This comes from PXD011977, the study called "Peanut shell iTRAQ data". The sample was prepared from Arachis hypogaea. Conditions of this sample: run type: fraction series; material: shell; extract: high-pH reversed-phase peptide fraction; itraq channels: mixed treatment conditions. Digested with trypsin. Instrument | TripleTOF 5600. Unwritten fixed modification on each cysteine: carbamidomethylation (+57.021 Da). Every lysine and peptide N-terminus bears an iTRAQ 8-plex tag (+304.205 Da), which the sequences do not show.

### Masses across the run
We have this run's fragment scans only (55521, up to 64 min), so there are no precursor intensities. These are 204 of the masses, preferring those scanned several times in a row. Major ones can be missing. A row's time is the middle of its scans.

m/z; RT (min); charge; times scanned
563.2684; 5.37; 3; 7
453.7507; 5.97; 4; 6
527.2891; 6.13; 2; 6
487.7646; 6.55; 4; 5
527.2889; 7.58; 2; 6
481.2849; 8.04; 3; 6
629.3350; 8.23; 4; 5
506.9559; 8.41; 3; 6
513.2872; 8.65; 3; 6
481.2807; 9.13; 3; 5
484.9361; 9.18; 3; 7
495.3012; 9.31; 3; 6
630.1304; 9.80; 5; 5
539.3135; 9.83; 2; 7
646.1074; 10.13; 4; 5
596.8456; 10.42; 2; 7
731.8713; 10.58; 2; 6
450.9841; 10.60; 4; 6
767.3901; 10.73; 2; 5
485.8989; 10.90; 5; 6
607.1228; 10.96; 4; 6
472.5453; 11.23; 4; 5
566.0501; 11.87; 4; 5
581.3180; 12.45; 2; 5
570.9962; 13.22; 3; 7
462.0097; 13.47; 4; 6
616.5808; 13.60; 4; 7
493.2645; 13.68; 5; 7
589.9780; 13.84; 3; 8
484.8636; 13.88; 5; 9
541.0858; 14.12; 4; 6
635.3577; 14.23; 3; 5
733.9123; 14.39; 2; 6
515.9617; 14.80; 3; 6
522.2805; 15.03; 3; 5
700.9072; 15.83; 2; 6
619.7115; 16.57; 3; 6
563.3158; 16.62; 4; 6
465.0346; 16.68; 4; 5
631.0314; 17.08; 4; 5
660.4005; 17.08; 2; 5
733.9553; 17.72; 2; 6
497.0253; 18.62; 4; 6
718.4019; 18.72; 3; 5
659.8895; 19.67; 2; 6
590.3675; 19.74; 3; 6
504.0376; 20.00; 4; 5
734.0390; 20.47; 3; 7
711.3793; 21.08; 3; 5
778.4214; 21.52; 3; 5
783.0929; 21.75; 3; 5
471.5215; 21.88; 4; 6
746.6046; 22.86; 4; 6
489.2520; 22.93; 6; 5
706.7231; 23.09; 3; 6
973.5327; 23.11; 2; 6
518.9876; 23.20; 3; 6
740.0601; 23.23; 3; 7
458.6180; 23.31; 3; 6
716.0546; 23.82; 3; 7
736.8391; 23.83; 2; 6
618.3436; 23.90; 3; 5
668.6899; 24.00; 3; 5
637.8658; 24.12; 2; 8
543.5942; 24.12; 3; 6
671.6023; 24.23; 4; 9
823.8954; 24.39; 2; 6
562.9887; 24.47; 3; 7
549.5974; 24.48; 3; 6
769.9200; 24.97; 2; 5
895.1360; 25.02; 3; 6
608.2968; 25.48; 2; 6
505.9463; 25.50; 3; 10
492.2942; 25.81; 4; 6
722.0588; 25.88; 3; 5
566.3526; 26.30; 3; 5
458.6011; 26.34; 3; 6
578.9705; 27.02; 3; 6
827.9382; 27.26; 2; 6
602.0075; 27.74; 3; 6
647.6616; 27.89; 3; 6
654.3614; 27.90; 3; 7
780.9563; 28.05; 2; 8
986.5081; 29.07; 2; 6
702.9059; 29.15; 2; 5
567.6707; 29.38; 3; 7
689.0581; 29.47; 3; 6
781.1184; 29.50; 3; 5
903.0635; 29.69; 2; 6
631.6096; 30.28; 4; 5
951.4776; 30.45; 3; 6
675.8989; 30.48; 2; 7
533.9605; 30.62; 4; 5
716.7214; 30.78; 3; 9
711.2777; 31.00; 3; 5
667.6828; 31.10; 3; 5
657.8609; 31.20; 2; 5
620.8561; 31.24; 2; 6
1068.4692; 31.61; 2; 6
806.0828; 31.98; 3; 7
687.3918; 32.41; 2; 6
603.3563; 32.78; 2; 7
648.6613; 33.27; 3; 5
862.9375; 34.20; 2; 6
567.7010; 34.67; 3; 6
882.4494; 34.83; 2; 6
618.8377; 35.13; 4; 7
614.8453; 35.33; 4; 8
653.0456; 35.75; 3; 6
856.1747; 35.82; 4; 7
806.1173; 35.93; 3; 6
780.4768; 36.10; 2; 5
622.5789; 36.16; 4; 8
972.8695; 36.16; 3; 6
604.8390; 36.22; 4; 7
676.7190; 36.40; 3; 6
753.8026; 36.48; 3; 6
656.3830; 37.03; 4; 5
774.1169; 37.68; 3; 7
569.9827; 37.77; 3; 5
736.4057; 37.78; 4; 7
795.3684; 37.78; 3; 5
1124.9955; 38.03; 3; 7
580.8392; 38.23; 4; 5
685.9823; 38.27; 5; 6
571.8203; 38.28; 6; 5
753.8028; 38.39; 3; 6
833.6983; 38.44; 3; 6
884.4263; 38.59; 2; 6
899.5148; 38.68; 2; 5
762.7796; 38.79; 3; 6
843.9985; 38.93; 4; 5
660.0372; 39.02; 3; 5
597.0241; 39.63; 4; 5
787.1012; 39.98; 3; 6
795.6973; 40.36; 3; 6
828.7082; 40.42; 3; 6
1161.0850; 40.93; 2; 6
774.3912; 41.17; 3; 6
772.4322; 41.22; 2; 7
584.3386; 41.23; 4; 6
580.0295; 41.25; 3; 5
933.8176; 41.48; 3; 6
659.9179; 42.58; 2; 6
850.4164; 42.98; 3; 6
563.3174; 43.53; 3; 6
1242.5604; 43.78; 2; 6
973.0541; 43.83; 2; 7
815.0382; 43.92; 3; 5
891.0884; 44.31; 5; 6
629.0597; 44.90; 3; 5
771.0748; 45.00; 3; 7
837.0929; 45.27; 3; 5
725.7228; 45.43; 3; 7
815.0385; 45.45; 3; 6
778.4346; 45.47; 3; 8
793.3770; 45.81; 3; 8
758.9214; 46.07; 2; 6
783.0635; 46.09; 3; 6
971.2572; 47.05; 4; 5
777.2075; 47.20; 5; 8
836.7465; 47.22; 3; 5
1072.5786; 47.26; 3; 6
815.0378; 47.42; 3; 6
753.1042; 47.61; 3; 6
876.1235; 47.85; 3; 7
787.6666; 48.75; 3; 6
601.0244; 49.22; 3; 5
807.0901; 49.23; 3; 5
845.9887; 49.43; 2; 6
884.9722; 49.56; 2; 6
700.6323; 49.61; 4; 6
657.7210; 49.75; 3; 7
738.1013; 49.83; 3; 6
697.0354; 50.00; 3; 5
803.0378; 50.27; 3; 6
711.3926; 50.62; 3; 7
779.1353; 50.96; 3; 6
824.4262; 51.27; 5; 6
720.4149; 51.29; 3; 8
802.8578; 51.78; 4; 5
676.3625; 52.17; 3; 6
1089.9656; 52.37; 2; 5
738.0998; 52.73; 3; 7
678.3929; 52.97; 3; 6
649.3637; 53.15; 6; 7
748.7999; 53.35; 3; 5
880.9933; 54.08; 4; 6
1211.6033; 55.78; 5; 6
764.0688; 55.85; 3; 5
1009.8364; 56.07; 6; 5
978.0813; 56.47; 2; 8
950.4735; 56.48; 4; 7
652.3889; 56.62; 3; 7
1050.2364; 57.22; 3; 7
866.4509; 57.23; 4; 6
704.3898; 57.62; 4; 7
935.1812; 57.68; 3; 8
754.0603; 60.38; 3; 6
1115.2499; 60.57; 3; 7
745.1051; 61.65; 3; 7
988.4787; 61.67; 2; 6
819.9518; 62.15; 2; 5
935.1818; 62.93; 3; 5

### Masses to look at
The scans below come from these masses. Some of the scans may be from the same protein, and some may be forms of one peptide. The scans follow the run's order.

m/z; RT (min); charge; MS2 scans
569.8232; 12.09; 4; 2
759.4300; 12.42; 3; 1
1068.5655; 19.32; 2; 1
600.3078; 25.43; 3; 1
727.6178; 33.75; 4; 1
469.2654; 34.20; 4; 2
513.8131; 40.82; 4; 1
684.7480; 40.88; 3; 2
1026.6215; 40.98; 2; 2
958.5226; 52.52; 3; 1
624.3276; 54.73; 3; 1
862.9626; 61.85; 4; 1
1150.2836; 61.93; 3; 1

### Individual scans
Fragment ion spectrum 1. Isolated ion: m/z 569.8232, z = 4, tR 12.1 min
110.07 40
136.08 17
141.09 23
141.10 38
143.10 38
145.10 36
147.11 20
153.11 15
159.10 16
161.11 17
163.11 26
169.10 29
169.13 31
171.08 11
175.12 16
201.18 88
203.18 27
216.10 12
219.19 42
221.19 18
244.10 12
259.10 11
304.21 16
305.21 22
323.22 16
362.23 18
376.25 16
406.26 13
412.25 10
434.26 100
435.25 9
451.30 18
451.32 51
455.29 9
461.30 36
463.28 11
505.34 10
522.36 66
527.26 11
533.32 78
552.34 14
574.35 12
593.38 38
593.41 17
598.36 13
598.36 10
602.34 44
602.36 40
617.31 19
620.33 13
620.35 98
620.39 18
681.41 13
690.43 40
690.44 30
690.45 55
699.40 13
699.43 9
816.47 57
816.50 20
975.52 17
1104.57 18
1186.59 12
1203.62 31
Top hit: EVSPVTNDGAAAAVPAAK
Chance of being right: 0.99
Identified fragments: 451.32 [y1] | 522.36 [y2] | 593.38 [y3] | 690.44 [y4] | 434.26 [b1] | 533.32 [b2] | 620.35 [b3] | 816.47 [b5] | 1203.62 [b9] | 602.34 [b3-H2O] | 699.40 [b4-H2O] | 1186.59 [b9-NH3] | 406.26 [a1] | 244.10 [internal DGA]

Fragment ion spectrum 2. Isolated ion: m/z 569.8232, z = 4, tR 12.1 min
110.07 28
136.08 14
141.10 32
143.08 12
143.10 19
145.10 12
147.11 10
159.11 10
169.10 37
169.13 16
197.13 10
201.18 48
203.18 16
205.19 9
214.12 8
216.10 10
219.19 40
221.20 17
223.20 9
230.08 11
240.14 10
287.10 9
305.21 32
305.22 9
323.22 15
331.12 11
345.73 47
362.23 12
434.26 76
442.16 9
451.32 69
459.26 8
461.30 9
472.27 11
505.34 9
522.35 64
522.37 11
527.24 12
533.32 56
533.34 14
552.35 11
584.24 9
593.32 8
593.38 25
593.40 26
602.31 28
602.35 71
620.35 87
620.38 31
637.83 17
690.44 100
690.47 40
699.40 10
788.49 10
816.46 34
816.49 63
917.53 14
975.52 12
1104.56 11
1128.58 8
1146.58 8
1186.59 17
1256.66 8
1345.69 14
The same precursor as scan 1 and at about the same time. Recurring here: that scan's b1, b2, b3, b5, y1, y2 and y4.
Top hit: EVSPVTNDGAAAAVPAAK
Chance of being right: 0.99
Identified fragments: 451.32 [y1] | 522.35 [y2] | 593.40 [y3] | 690.44 [y4] | 345.73 [y4++] | 434.26 [b1] | 533.32 [b2] | 620.35 [b3] | 816.49 [b5] | 917.53 [b6] | 1146.58 [b8] | 1345.69 [b11] | 602.35 [b3-H2O] | 699.40 [b4-H2O] | 1128.58 [b8-H2O] | 1186.59 [b9-NH3] | 1256.66 [b10-H2O] | 141.10 [internal PA-CO] | 143.08 [internal AA] | 169.10 [internal PA] | 169.13 [internal PV-CO] | 197.13 [internal PV] | 214.12 [internal AAA] | 216.10 [internal TN] | 230.08 [internal ND] | 240.14 [internal PAA] | 287.10 [internal NDG] | 331.12 [internal TND] | 527.24 [internal PVTND]

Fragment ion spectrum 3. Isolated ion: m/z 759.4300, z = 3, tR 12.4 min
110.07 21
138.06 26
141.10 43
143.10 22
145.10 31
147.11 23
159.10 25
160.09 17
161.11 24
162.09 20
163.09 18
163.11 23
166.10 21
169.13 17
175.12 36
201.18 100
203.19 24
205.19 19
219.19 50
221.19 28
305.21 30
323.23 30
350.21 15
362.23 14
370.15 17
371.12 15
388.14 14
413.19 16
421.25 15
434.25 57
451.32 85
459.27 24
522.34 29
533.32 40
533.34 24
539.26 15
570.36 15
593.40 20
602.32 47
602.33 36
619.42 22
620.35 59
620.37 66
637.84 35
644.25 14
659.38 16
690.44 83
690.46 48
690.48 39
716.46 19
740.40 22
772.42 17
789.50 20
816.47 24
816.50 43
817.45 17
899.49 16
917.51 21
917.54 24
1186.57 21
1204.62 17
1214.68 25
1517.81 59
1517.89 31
Same neutral mass as scan 1, at another charge and at about the same time. The peaks in common include that scan's b1, b2, b3, b5, y1 and y4.
Top hit: EVSPVTNDGAAAAVPAAK
Chance of being right: 0.99
Identified fragments: 451.32 [y1] | 522.34 [y2] | 690.44 [y4] | 789.50 [y5] | 434.25 [b1] | 533.32 [b2] | 620.35 [b3] | 816.47 [b5] | 917.51 [b6] | 602.33 [b3-H2O] | 899.49 [b6-H2O] | 1186.57 [b9-NH3] | 388.14 [internal TNDG] | 305.21 [whole tag]

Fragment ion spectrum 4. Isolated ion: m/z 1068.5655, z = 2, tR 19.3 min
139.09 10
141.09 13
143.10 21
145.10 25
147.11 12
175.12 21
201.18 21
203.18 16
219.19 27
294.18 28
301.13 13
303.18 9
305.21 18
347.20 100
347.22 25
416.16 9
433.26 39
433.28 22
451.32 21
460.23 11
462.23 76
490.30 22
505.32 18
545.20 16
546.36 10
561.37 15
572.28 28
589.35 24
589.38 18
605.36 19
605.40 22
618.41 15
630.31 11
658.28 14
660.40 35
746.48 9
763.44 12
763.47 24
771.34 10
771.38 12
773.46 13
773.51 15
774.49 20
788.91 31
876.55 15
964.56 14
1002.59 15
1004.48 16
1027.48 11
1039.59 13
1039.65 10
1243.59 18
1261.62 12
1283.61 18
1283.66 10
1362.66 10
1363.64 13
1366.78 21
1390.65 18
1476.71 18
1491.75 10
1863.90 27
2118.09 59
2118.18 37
Top hit: QGVAITQENSLLDN(deam)TAR with an M+1 precursor
Chance of being right: 0.55
Lower-ranked matches: QGVAITQEN(deam)SLLDN(deam)TAR (0.15); QGVAITQ(deam)ENSLLDN(deam)TAR (0.10)
Identified fragments, taking the likeliest candidate: 175.12 [y1] | 347.20 [y3] | 462.23 [y4] | 1004.48 [y9] | 1261.62 [y11] | 1362.66 [y12] | 433.26 [b1] | 490.30 [b2] | 589.35 [b3] | 660.40 [b4] | 1002.59 [b7] | 1243.59 [y11-H2O] | 561.37 [a3]

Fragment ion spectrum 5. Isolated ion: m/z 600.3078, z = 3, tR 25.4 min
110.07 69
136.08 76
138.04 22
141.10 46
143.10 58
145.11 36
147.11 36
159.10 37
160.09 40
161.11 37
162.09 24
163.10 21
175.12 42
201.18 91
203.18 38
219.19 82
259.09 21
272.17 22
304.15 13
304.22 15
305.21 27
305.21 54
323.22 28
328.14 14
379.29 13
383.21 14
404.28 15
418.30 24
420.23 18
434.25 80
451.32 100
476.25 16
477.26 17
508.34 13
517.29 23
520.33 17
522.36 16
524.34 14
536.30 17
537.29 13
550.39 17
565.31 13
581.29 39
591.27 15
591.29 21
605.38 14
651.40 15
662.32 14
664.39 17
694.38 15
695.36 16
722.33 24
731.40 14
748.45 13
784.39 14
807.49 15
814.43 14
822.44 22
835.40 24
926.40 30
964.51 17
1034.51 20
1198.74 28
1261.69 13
Top hit: EM(ox)LAGAALMDEATR
Chance of being right: 0.99
Identified fragments: 175.12 [y1] | 476.25 [y4] | 591.27 [y5] | 722.33 [y6] | 835.40 [y7] | 1034.51 [y10] | 434.25 [b1] | 581.29 [b2] | 694.38 [b3] | 822.44 [b5] | 964.51 [b7] | 517.29 [b2-CH4SO] | 305.21 [whole tag]

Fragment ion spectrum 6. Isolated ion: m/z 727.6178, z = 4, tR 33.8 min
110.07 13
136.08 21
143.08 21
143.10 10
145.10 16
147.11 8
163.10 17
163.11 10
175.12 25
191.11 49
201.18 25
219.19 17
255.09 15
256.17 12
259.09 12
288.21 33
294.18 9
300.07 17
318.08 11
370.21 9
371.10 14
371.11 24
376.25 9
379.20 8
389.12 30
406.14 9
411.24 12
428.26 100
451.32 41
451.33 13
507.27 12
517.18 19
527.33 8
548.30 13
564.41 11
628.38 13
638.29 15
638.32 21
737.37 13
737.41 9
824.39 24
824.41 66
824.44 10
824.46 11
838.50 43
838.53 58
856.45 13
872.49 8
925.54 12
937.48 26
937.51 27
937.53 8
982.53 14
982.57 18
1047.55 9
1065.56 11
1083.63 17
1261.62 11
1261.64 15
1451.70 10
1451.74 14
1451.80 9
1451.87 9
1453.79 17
Top hit: GEGLQTIDMNQDNYMEEALK
Chance of being right: 0.60
Identified fragments: 451.32 [y1] | 564.41 [y2] | 548.30 [b3] | 872.49 [b6-H2O] | 136.08 [imm(Y)]

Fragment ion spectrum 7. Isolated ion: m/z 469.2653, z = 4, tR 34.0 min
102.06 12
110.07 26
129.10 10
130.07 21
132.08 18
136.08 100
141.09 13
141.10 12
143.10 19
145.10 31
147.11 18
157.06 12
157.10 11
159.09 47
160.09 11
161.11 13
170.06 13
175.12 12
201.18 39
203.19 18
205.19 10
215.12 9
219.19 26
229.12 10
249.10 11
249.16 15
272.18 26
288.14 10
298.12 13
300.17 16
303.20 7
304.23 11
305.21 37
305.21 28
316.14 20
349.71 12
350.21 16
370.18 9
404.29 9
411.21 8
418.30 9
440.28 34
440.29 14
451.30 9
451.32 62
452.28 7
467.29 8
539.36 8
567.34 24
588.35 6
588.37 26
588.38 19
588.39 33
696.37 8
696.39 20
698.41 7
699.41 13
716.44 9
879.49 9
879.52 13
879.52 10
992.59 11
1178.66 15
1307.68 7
Top hit: YVEWLYQHK
Chance of being right: 0.99
Identified fragments: 451.32 [y1] | 588.38 [y2] | 716.44 [y3] | 879.49 [y4] | 992.59 [y5] | 1178.66 [y6] | 1307.68 [y7] | 567.34 [b2] | 696.39 [b3] | 699.41 [y3-NH3] | 350.21 [y3-NH3++] | 440.28 [a1] | 539.36 [a2] | 102.06 [imm(E)] | 110.07 [imm(H)] | 136.08 [imm(Y)] | 159.09 [imm(W)] | 305.21 [whole tag] | 160.09 [imm(W) isotope]

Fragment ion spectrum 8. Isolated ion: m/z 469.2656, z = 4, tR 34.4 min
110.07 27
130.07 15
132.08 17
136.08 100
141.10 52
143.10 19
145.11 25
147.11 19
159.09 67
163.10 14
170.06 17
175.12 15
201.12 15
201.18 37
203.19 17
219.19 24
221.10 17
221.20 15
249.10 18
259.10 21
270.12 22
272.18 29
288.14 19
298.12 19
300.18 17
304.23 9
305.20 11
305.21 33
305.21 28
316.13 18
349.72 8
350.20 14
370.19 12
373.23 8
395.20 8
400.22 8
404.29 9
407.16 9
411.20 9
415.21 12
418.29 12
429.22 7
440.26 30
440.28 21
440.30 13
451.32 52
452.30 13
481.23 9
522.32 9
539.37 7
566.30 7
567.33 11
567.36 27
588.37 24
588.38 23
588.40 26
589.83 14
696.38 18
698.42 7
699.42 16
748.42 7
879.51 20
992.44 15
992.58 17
Same precursor as scan 7 and at about the same time. Recurring here: scan 7's b2, b3, y1, y2, y4 and y5.
Top hit: YVEWLYQHK
Chance of being right: 0.99
Identified fragments: 451.32 [y1] | 588.38 [y2] | 879.51 [y4] | 440.26 [y4++] | 992.58 [y5] | 589.83 [y6++] | 567.33 [b2] | 696.38 [b3] | 440.28 [a1] | 110.07 [imm(H)] | 136.08 [imm(Y)] | 159.09 [imm(W)] | 305.21 [whole tag]

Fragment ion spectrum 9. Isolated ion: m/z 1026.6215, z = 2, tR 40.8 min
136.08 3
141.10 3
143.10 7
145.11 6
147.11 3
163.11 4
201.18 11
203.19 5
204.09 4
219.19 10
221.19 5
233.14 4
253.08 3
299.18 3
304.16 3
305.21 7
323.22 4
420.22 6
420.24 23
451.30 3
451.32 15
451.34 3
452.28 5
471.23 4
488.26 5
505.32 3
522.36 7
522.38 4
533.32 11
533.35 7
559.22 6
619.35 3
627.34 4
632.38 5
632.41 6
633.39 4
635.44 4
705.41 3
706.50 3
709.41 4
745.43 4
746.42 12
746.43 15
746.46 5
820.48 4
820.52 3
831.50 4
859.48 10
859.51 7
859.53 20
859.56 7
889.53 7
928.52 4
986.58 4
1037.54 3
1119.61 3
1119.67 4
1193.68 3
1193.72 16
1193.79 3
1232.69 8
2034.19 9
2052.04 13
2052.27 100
Top hit: DIVNLPYINAIAK
Chance of being right: 0.99
Identified fragments: 451.32 [y1] | 522.36 [y2] | 635.44 [y3] | 820.52 [y5] | 1193.72 [y8] | 420.24 [b1] | 533.32 [b2] | 746.43 [b4] | 859.51 [b5] | 1119.61 [b7] | 505.32 [a2] | 136.08 [imm(Y)] | 305.21 [whole tag]

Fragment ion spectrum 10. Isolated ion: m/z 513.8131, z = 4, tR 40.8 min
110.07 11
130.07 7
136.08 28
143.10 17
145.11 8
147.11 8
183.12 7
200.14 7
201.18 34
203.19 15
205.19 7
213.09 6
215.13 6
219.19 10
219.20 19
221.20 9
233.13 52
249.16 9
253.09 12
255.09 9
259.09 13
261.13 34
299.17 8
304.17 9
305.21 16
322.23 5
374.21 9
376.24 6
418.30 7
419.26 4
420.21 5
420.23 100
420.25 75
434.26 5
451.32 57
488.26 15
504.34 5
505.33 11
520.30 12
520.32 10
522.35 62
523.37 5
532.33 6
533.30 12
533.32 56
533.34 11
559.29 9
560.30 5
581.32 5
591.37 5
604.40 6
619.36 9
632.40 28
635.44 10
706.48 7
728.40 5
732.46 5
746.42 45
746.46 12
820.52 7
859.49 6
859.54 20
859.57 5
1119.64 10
The same neutral mass as scan 9, at another charge and at about the same time. The peaks in common include scan 9's b1, b2, b4, b7, y1, y2, y3 and y5.
Top hit: DIVNLPYINAIAK
Chance of being right: 0.99
Identified fragments: 451.32 [y1] | 522.35 [y2] | 635.44 [y3] | 706.48 [y4] | 820.52 [y5] | 420.23 [b1] | 533.32 [b2] | 632.40 [b3] | 746.42 [b4] | 859.54 [b5] | 1119.64 [b7] | 505.33 [a2] | 604.40 [a3] | 299.17 [internal INA] | 559.29 [internal PYINA] | 136.08 [imm(Y)] | 305.21 [whole tag]

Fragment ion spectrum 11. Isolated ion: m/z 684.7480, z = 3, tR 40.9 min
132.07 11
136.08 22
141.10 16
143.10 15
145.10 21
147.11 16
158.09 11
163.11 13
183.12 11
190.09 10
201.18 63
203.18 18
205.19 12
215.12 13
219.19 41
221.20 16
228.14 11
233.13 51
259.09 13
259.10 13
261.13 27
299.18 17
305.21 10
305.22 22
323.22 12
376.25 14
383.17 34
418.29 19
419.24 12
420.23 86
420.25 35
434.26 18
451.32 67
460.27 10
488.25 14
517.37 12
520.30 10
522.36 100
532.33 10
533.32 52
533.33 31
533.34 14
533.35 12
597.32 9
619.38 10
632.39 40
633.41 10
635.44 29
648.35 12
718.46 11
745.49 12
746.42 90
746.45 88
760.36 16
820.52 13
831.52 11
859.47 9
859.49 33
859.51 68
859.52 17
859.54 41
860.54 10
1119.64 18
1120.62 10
Same neutral mass as scan 10, at another charge and at about the same time. Shared peaks include that scan's b2, b3, b5, b7, y1, y2, y3 and y5.
Top hit: DIVNLPYINAIAK
Chance of being right: 0.99
Identified fragments: 451.32 [y1] | 522.36 [y2] | 635.44 [y3] | 820.52 [y5] | 420.23 [b1] | 533.32 [b2] | 632.39 [b3] | 746.45 [b4] | 859.52 [b5] | 1119.64 [b7] | 136.08 [imm(Y)]

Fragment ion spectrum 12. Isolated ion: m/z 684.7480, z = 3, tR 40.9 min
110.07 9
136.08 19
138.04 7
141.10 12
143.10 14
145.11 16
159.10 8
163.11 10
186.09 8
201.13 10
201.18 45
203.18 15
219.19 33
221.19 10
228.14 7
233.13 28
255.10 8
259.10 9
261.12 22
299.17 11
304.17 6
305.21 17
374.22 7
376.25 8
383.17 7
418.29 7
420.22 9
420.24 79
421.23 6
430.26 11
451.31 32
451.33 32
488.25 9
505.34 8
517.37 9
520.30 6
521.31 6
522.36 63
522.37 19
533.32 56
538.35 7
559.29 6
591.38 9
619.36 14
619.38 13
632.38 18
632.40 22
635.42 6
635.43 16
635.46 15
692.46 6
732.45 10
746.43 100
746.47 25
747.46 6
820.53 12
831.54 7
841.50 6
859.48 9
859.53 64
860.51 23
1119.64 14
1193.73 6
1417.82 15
Same precursor as scan 11 and at about the same time. Recurring here: that scan's b3, b4, b5, b7, y1, y2, y3 and y5.
Top hit: DIVNLPYINAIAK
Chance of being right: 0.99
Identified fragments: 451.31 [y1] | 522.36 [y2] | 635.43 [y3] | 820.53 [y5] | 1193.73 [y8] | 420.24 [b1] | 533.32 [b2] | 632.38 [b3] | 746.43 [b4] | 859.53 [b5] | 1119.64 [b7] | 1417.82 [b10] | 841.50 [b5-H2O] | 186.09 [internal NA] | 233.13 [internal PY-CO] | 261.12 [internal PY] | 299.17 [internal INA] | 559.29 [internal PYINA] | 305.21 [whole tag]

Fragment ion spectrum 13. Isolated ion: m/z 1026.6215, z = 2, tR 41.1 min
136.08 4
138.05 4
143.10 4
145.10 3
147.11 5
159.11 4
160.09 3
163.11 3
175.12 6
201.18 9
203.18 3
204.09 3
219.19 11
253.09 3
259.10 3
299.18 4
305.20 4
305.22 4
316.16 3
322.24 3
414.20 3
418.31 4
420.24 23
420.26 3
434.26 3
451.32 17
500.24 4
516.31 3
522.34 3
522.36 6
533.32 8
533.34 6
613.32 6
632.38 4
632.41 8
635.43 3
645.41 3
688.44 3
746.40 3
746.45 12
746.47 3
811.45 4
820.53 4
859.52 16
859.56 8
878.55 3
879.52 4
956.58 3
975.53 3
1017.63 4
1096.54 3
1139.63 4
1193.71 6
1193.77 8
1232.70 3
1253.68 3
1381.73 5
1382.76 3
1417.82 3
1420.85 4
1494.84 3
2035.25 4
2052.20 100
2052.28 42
Same precursor as scan 9 and at about the same time. The peaks in common include that scan's b2, b4, b5, y1, y2, y3, y5 and y8.
Top hit: DIVNLPYINAIAK
Chance of being right: 0.99
Identified fragments: 451.32 [y1] | 522.36 [y2] | 635.43 [y3] | 820.53 [y5] | 1193.71 [y8] | 1420.85 [y10] | 420.24 [b1] | 533.32 [b2] | 632.38 [b3] | 746.45 [b4] | 859.52 [b5] | 956.58 [b6] | 1232.70 [b8] | 1417.82 [b10] | 1017.63 [precursor-H2O++] | 136.08 [imm(Y)]

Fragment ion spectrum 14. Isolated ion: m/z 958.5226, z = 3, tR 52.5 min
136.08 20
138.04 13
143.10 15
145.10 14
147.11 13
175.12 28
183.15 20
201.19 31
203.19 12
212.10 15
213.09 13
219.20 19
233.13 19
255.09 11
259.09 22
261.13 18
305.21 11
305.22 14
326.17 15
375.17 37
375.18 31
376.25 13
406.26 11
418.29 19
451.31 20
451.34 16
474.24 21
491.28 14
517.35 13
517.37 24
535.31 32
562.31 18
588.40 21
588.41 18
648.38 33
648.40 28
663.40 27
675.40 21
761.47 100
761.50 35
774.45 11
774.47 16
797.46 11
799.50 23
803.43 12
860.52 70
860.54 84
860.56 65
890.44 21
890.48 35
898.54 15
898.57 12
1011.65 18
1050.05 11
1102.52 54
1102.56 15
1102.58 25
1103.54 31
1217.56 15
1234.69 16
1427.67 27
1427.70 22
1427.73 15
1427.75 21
Top hit: TEILVPYNVLPLDPDSANQAIMR
Chance of being right: 0.99
Identified fragments: 175.12 [y1] | 803.43 [y7] | 890.44 [y8] | 1102.52 [y10] | 1217.56 [y11] | 1427.70 [y13] | 406.26 [b1] | 535.31 [b2] | 648.40 [b3] | 761.47 [b4] | 860.54 [b5] | 1234.69 [b8] | 326.17 [internal PLD] | 375.17 [internal PYN] | 474.24 [internal VPYN] | 136.08 [imm(Y)]
Likely also present: AADLVITYLNSSSENNIVPDK/3 at m/z 957.86, with 562.31 [b3] | 663.40 [y3] | 675.40 [b4] | 774.47 [b5]

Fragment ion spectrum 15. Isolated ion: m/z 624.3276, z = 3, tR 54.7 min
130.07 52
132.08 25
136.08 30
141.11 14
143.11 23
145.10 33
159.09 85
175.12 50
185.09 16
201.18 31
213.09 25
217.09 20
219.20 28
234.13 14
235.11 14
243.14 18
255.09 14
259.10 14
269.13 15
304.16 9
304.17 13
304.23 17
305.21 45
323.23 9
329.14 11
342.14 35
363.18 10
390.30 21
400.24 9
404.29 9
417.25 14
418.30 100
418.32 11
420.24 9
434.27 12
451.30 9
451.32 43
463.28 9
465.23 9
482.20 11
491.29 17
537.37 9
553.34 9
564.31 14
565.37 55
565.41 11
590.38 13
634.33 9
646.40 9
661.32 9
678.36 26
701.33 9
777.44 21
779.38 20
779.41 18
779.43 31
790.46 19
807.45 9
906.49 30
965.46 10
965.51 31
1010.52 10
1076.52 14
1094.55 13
Top hit: IFPDEWTNFLER
Chance of being right: 0.99
Identified fragments: 175.12 [y1] | 304.16 [y2] | 417.25 [y3] | 564.31 [y4] | 678.36 [y5] | 779.41 [y6] | 418.30 [b1] | 565.37 [b2] | 777.44 [b4] | 906.49 [b5] | 661.32 [y5-NH3] | 1076.52 [y8-H2O] | 390.30 [a1] | 537.37 [a2] | 159.09 [imm(W)] | 305.21 [whole tag]

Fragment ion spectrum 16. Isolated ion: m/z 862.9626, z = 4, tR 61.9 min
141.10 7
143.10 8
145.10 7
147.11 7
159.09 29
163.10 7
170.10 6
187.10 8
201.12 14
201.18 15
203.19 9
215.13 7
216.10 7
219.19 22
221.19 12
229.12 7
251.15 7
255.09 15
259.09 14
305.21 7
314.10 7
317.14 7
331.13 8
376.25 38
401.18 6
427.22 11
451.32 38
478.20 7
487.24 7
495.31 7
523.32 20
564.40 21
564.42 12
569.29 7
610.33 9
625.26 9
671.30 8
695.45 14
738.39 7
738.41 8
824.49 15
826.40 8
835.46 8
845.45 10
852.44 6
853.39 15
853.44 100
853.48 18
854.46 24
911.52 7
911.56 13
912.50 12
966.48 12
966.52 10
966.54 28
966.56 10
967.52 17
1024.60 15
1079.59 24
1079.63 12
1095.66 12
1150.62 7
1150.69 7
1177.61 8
Top hit: AFSQDLIAGGTESSAVTVEWAISEMLK
Chance of being right: 0.99
Identified fragments: 451.32 [y1] | 564.40 [y2] | 695.45 [y3] | 824.49 [y4] | 911.52 [y5] | 1024.60 [y6] | 376.25 [b1] | 523.32 [b2] | 738.41 [b4] | 853.44 [b5] | 966.52 [b6] | 1079.59 [b7] | 1150.62 [b8] | 495.31 [a2] | 201.12 [internal VT] | 216.10 [internal SQ] | 331.13 [internal SQD] | 159.09 [imm(W)]

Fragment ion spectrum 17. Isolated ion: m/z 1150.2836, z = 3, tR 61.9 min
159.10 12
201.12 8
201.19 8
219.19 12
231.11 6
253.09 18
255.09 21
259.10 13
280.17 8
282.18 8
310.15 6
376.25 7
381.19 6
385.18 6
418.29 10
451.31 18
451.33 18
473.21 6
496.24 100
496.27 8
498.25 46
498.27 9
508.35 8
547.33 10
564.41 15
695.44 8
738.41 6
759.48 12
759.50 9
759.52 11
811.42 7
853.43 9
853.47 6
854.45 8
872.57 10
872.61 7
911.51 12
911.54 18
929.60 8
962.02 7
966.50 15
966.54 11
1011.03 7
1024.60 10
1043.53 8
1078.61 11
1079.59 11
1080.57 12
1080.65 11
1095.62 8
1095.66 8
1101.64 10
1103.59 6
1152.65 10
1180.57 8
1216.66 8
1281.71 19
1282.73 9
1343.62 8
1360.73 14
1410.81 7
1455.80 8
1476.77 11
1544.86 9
The same neutral mass as scan 16, in a different charge state and at about the same time. Recurring here: scan 16's b5, b6, b7, y1, y2, y3, y5 and y6.
Top hit: AFSQDLIAGGTESSAVTVEWAISEMLK
Chance of being right: 0.90
Identified fragments: 451.31 [y1] | 564.41 [y2] | 695.44 [y3] | 911.51 [y5] | 1024.60 [y6] | 1095.66 [y7] | 1281.71 [y8] | 376.25 [b1] | 738.41 [b4] | 853.43 [b5] | 966.50 [b6] | 1079.59 [b7] | 1078.61 [y7-NH3] | 1476.77 [b12-H2O]

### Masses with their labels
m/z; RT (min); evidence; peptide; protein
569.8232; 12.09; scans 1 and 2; EVSPVTNDGAAAAVPAAK; a variant or close relative of Glucose-6-phosphate isomerase (A0A445BTQ1)
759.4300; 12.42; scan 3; EVSPVTNDGAAAAVPAAK; a variant or close relative of Glucose-6-phosphate isomerase (A0A445BTQ1)
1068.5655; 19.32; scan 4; QGVAITQENSLLDN(deam)TAR with an M+1 precursor (modification uncertain); Glucose-6-phosphate isomerase (A0A445BTQ1)
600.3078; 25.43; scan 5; EM(ox)LAGAALMDEATR; Glucose-6-phosphate isomerase (A0A445BTQ1)
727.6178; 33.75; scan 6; GEGLQTIDMNQDNYMEEALK (uncertain); 1,3-beta-glucan synthase (A0A445D9U5), if the peptide is right
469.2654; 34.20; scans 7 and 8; YVEWLYQHK; Glucose-6-phosphate isomerase (A0A445BTQ1)
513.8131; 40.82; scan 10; DIVNLPYINAIAK; Flavonoid 3'-monooxygenase (A0A444XH27)
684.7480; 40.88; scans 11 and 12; DIVNLPYINAIAK; Flavonoid 3'-monooxygenase (A0A444XH27)
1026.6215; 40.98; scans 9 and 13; DIVNLPYINAIAK; Flavonoid 3'-monooxygenase (A0A444XH27)
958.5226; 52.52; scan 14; TEILVPYNVLPLDPDSANQAIMR; 1,3-beta-glucan synthase (A0A445D9U5)
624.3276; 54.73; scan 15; IFPDEWTNFLER; 1,3-beta-glucan synthase (A0A445D9U5)
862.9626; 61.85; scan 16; AFSQDLIAGGTESSAVTVEWAISEMLK; Flavonoid 3'-monooxygenase (A0A444XH27)
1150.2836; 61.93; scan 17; AFSQDLIAGGTESSAVTVEWAISEMLK; Flavonoid 3'-monooxygenase (A0A444XH27)

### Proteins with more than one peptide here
- Scans 1, 2, 3, 4, 5, 7 and 8: 4 peptides of Glucose-6-phosphate isomerase (Ahy_A08g038524, A0A445BTQ1) or of its close relatives.
- Scans 9, 10, 11, 12, 13, 16 and 17: 2 peptides of Flavonoid 3'-monooxygenase (Ahy_B09g095915, A0A444XH27). These scans cover residues 328-354 and 380-392 of its 540 residues.
- Scans 14 and 15: 2 peptides of 1,3-beta-glucan synthase (Ahy_A04g017064, A0A445D9U5). These scans cover residues 182-204 and 1126-1137 of its 1956 residues. Scan 6 may belong here too.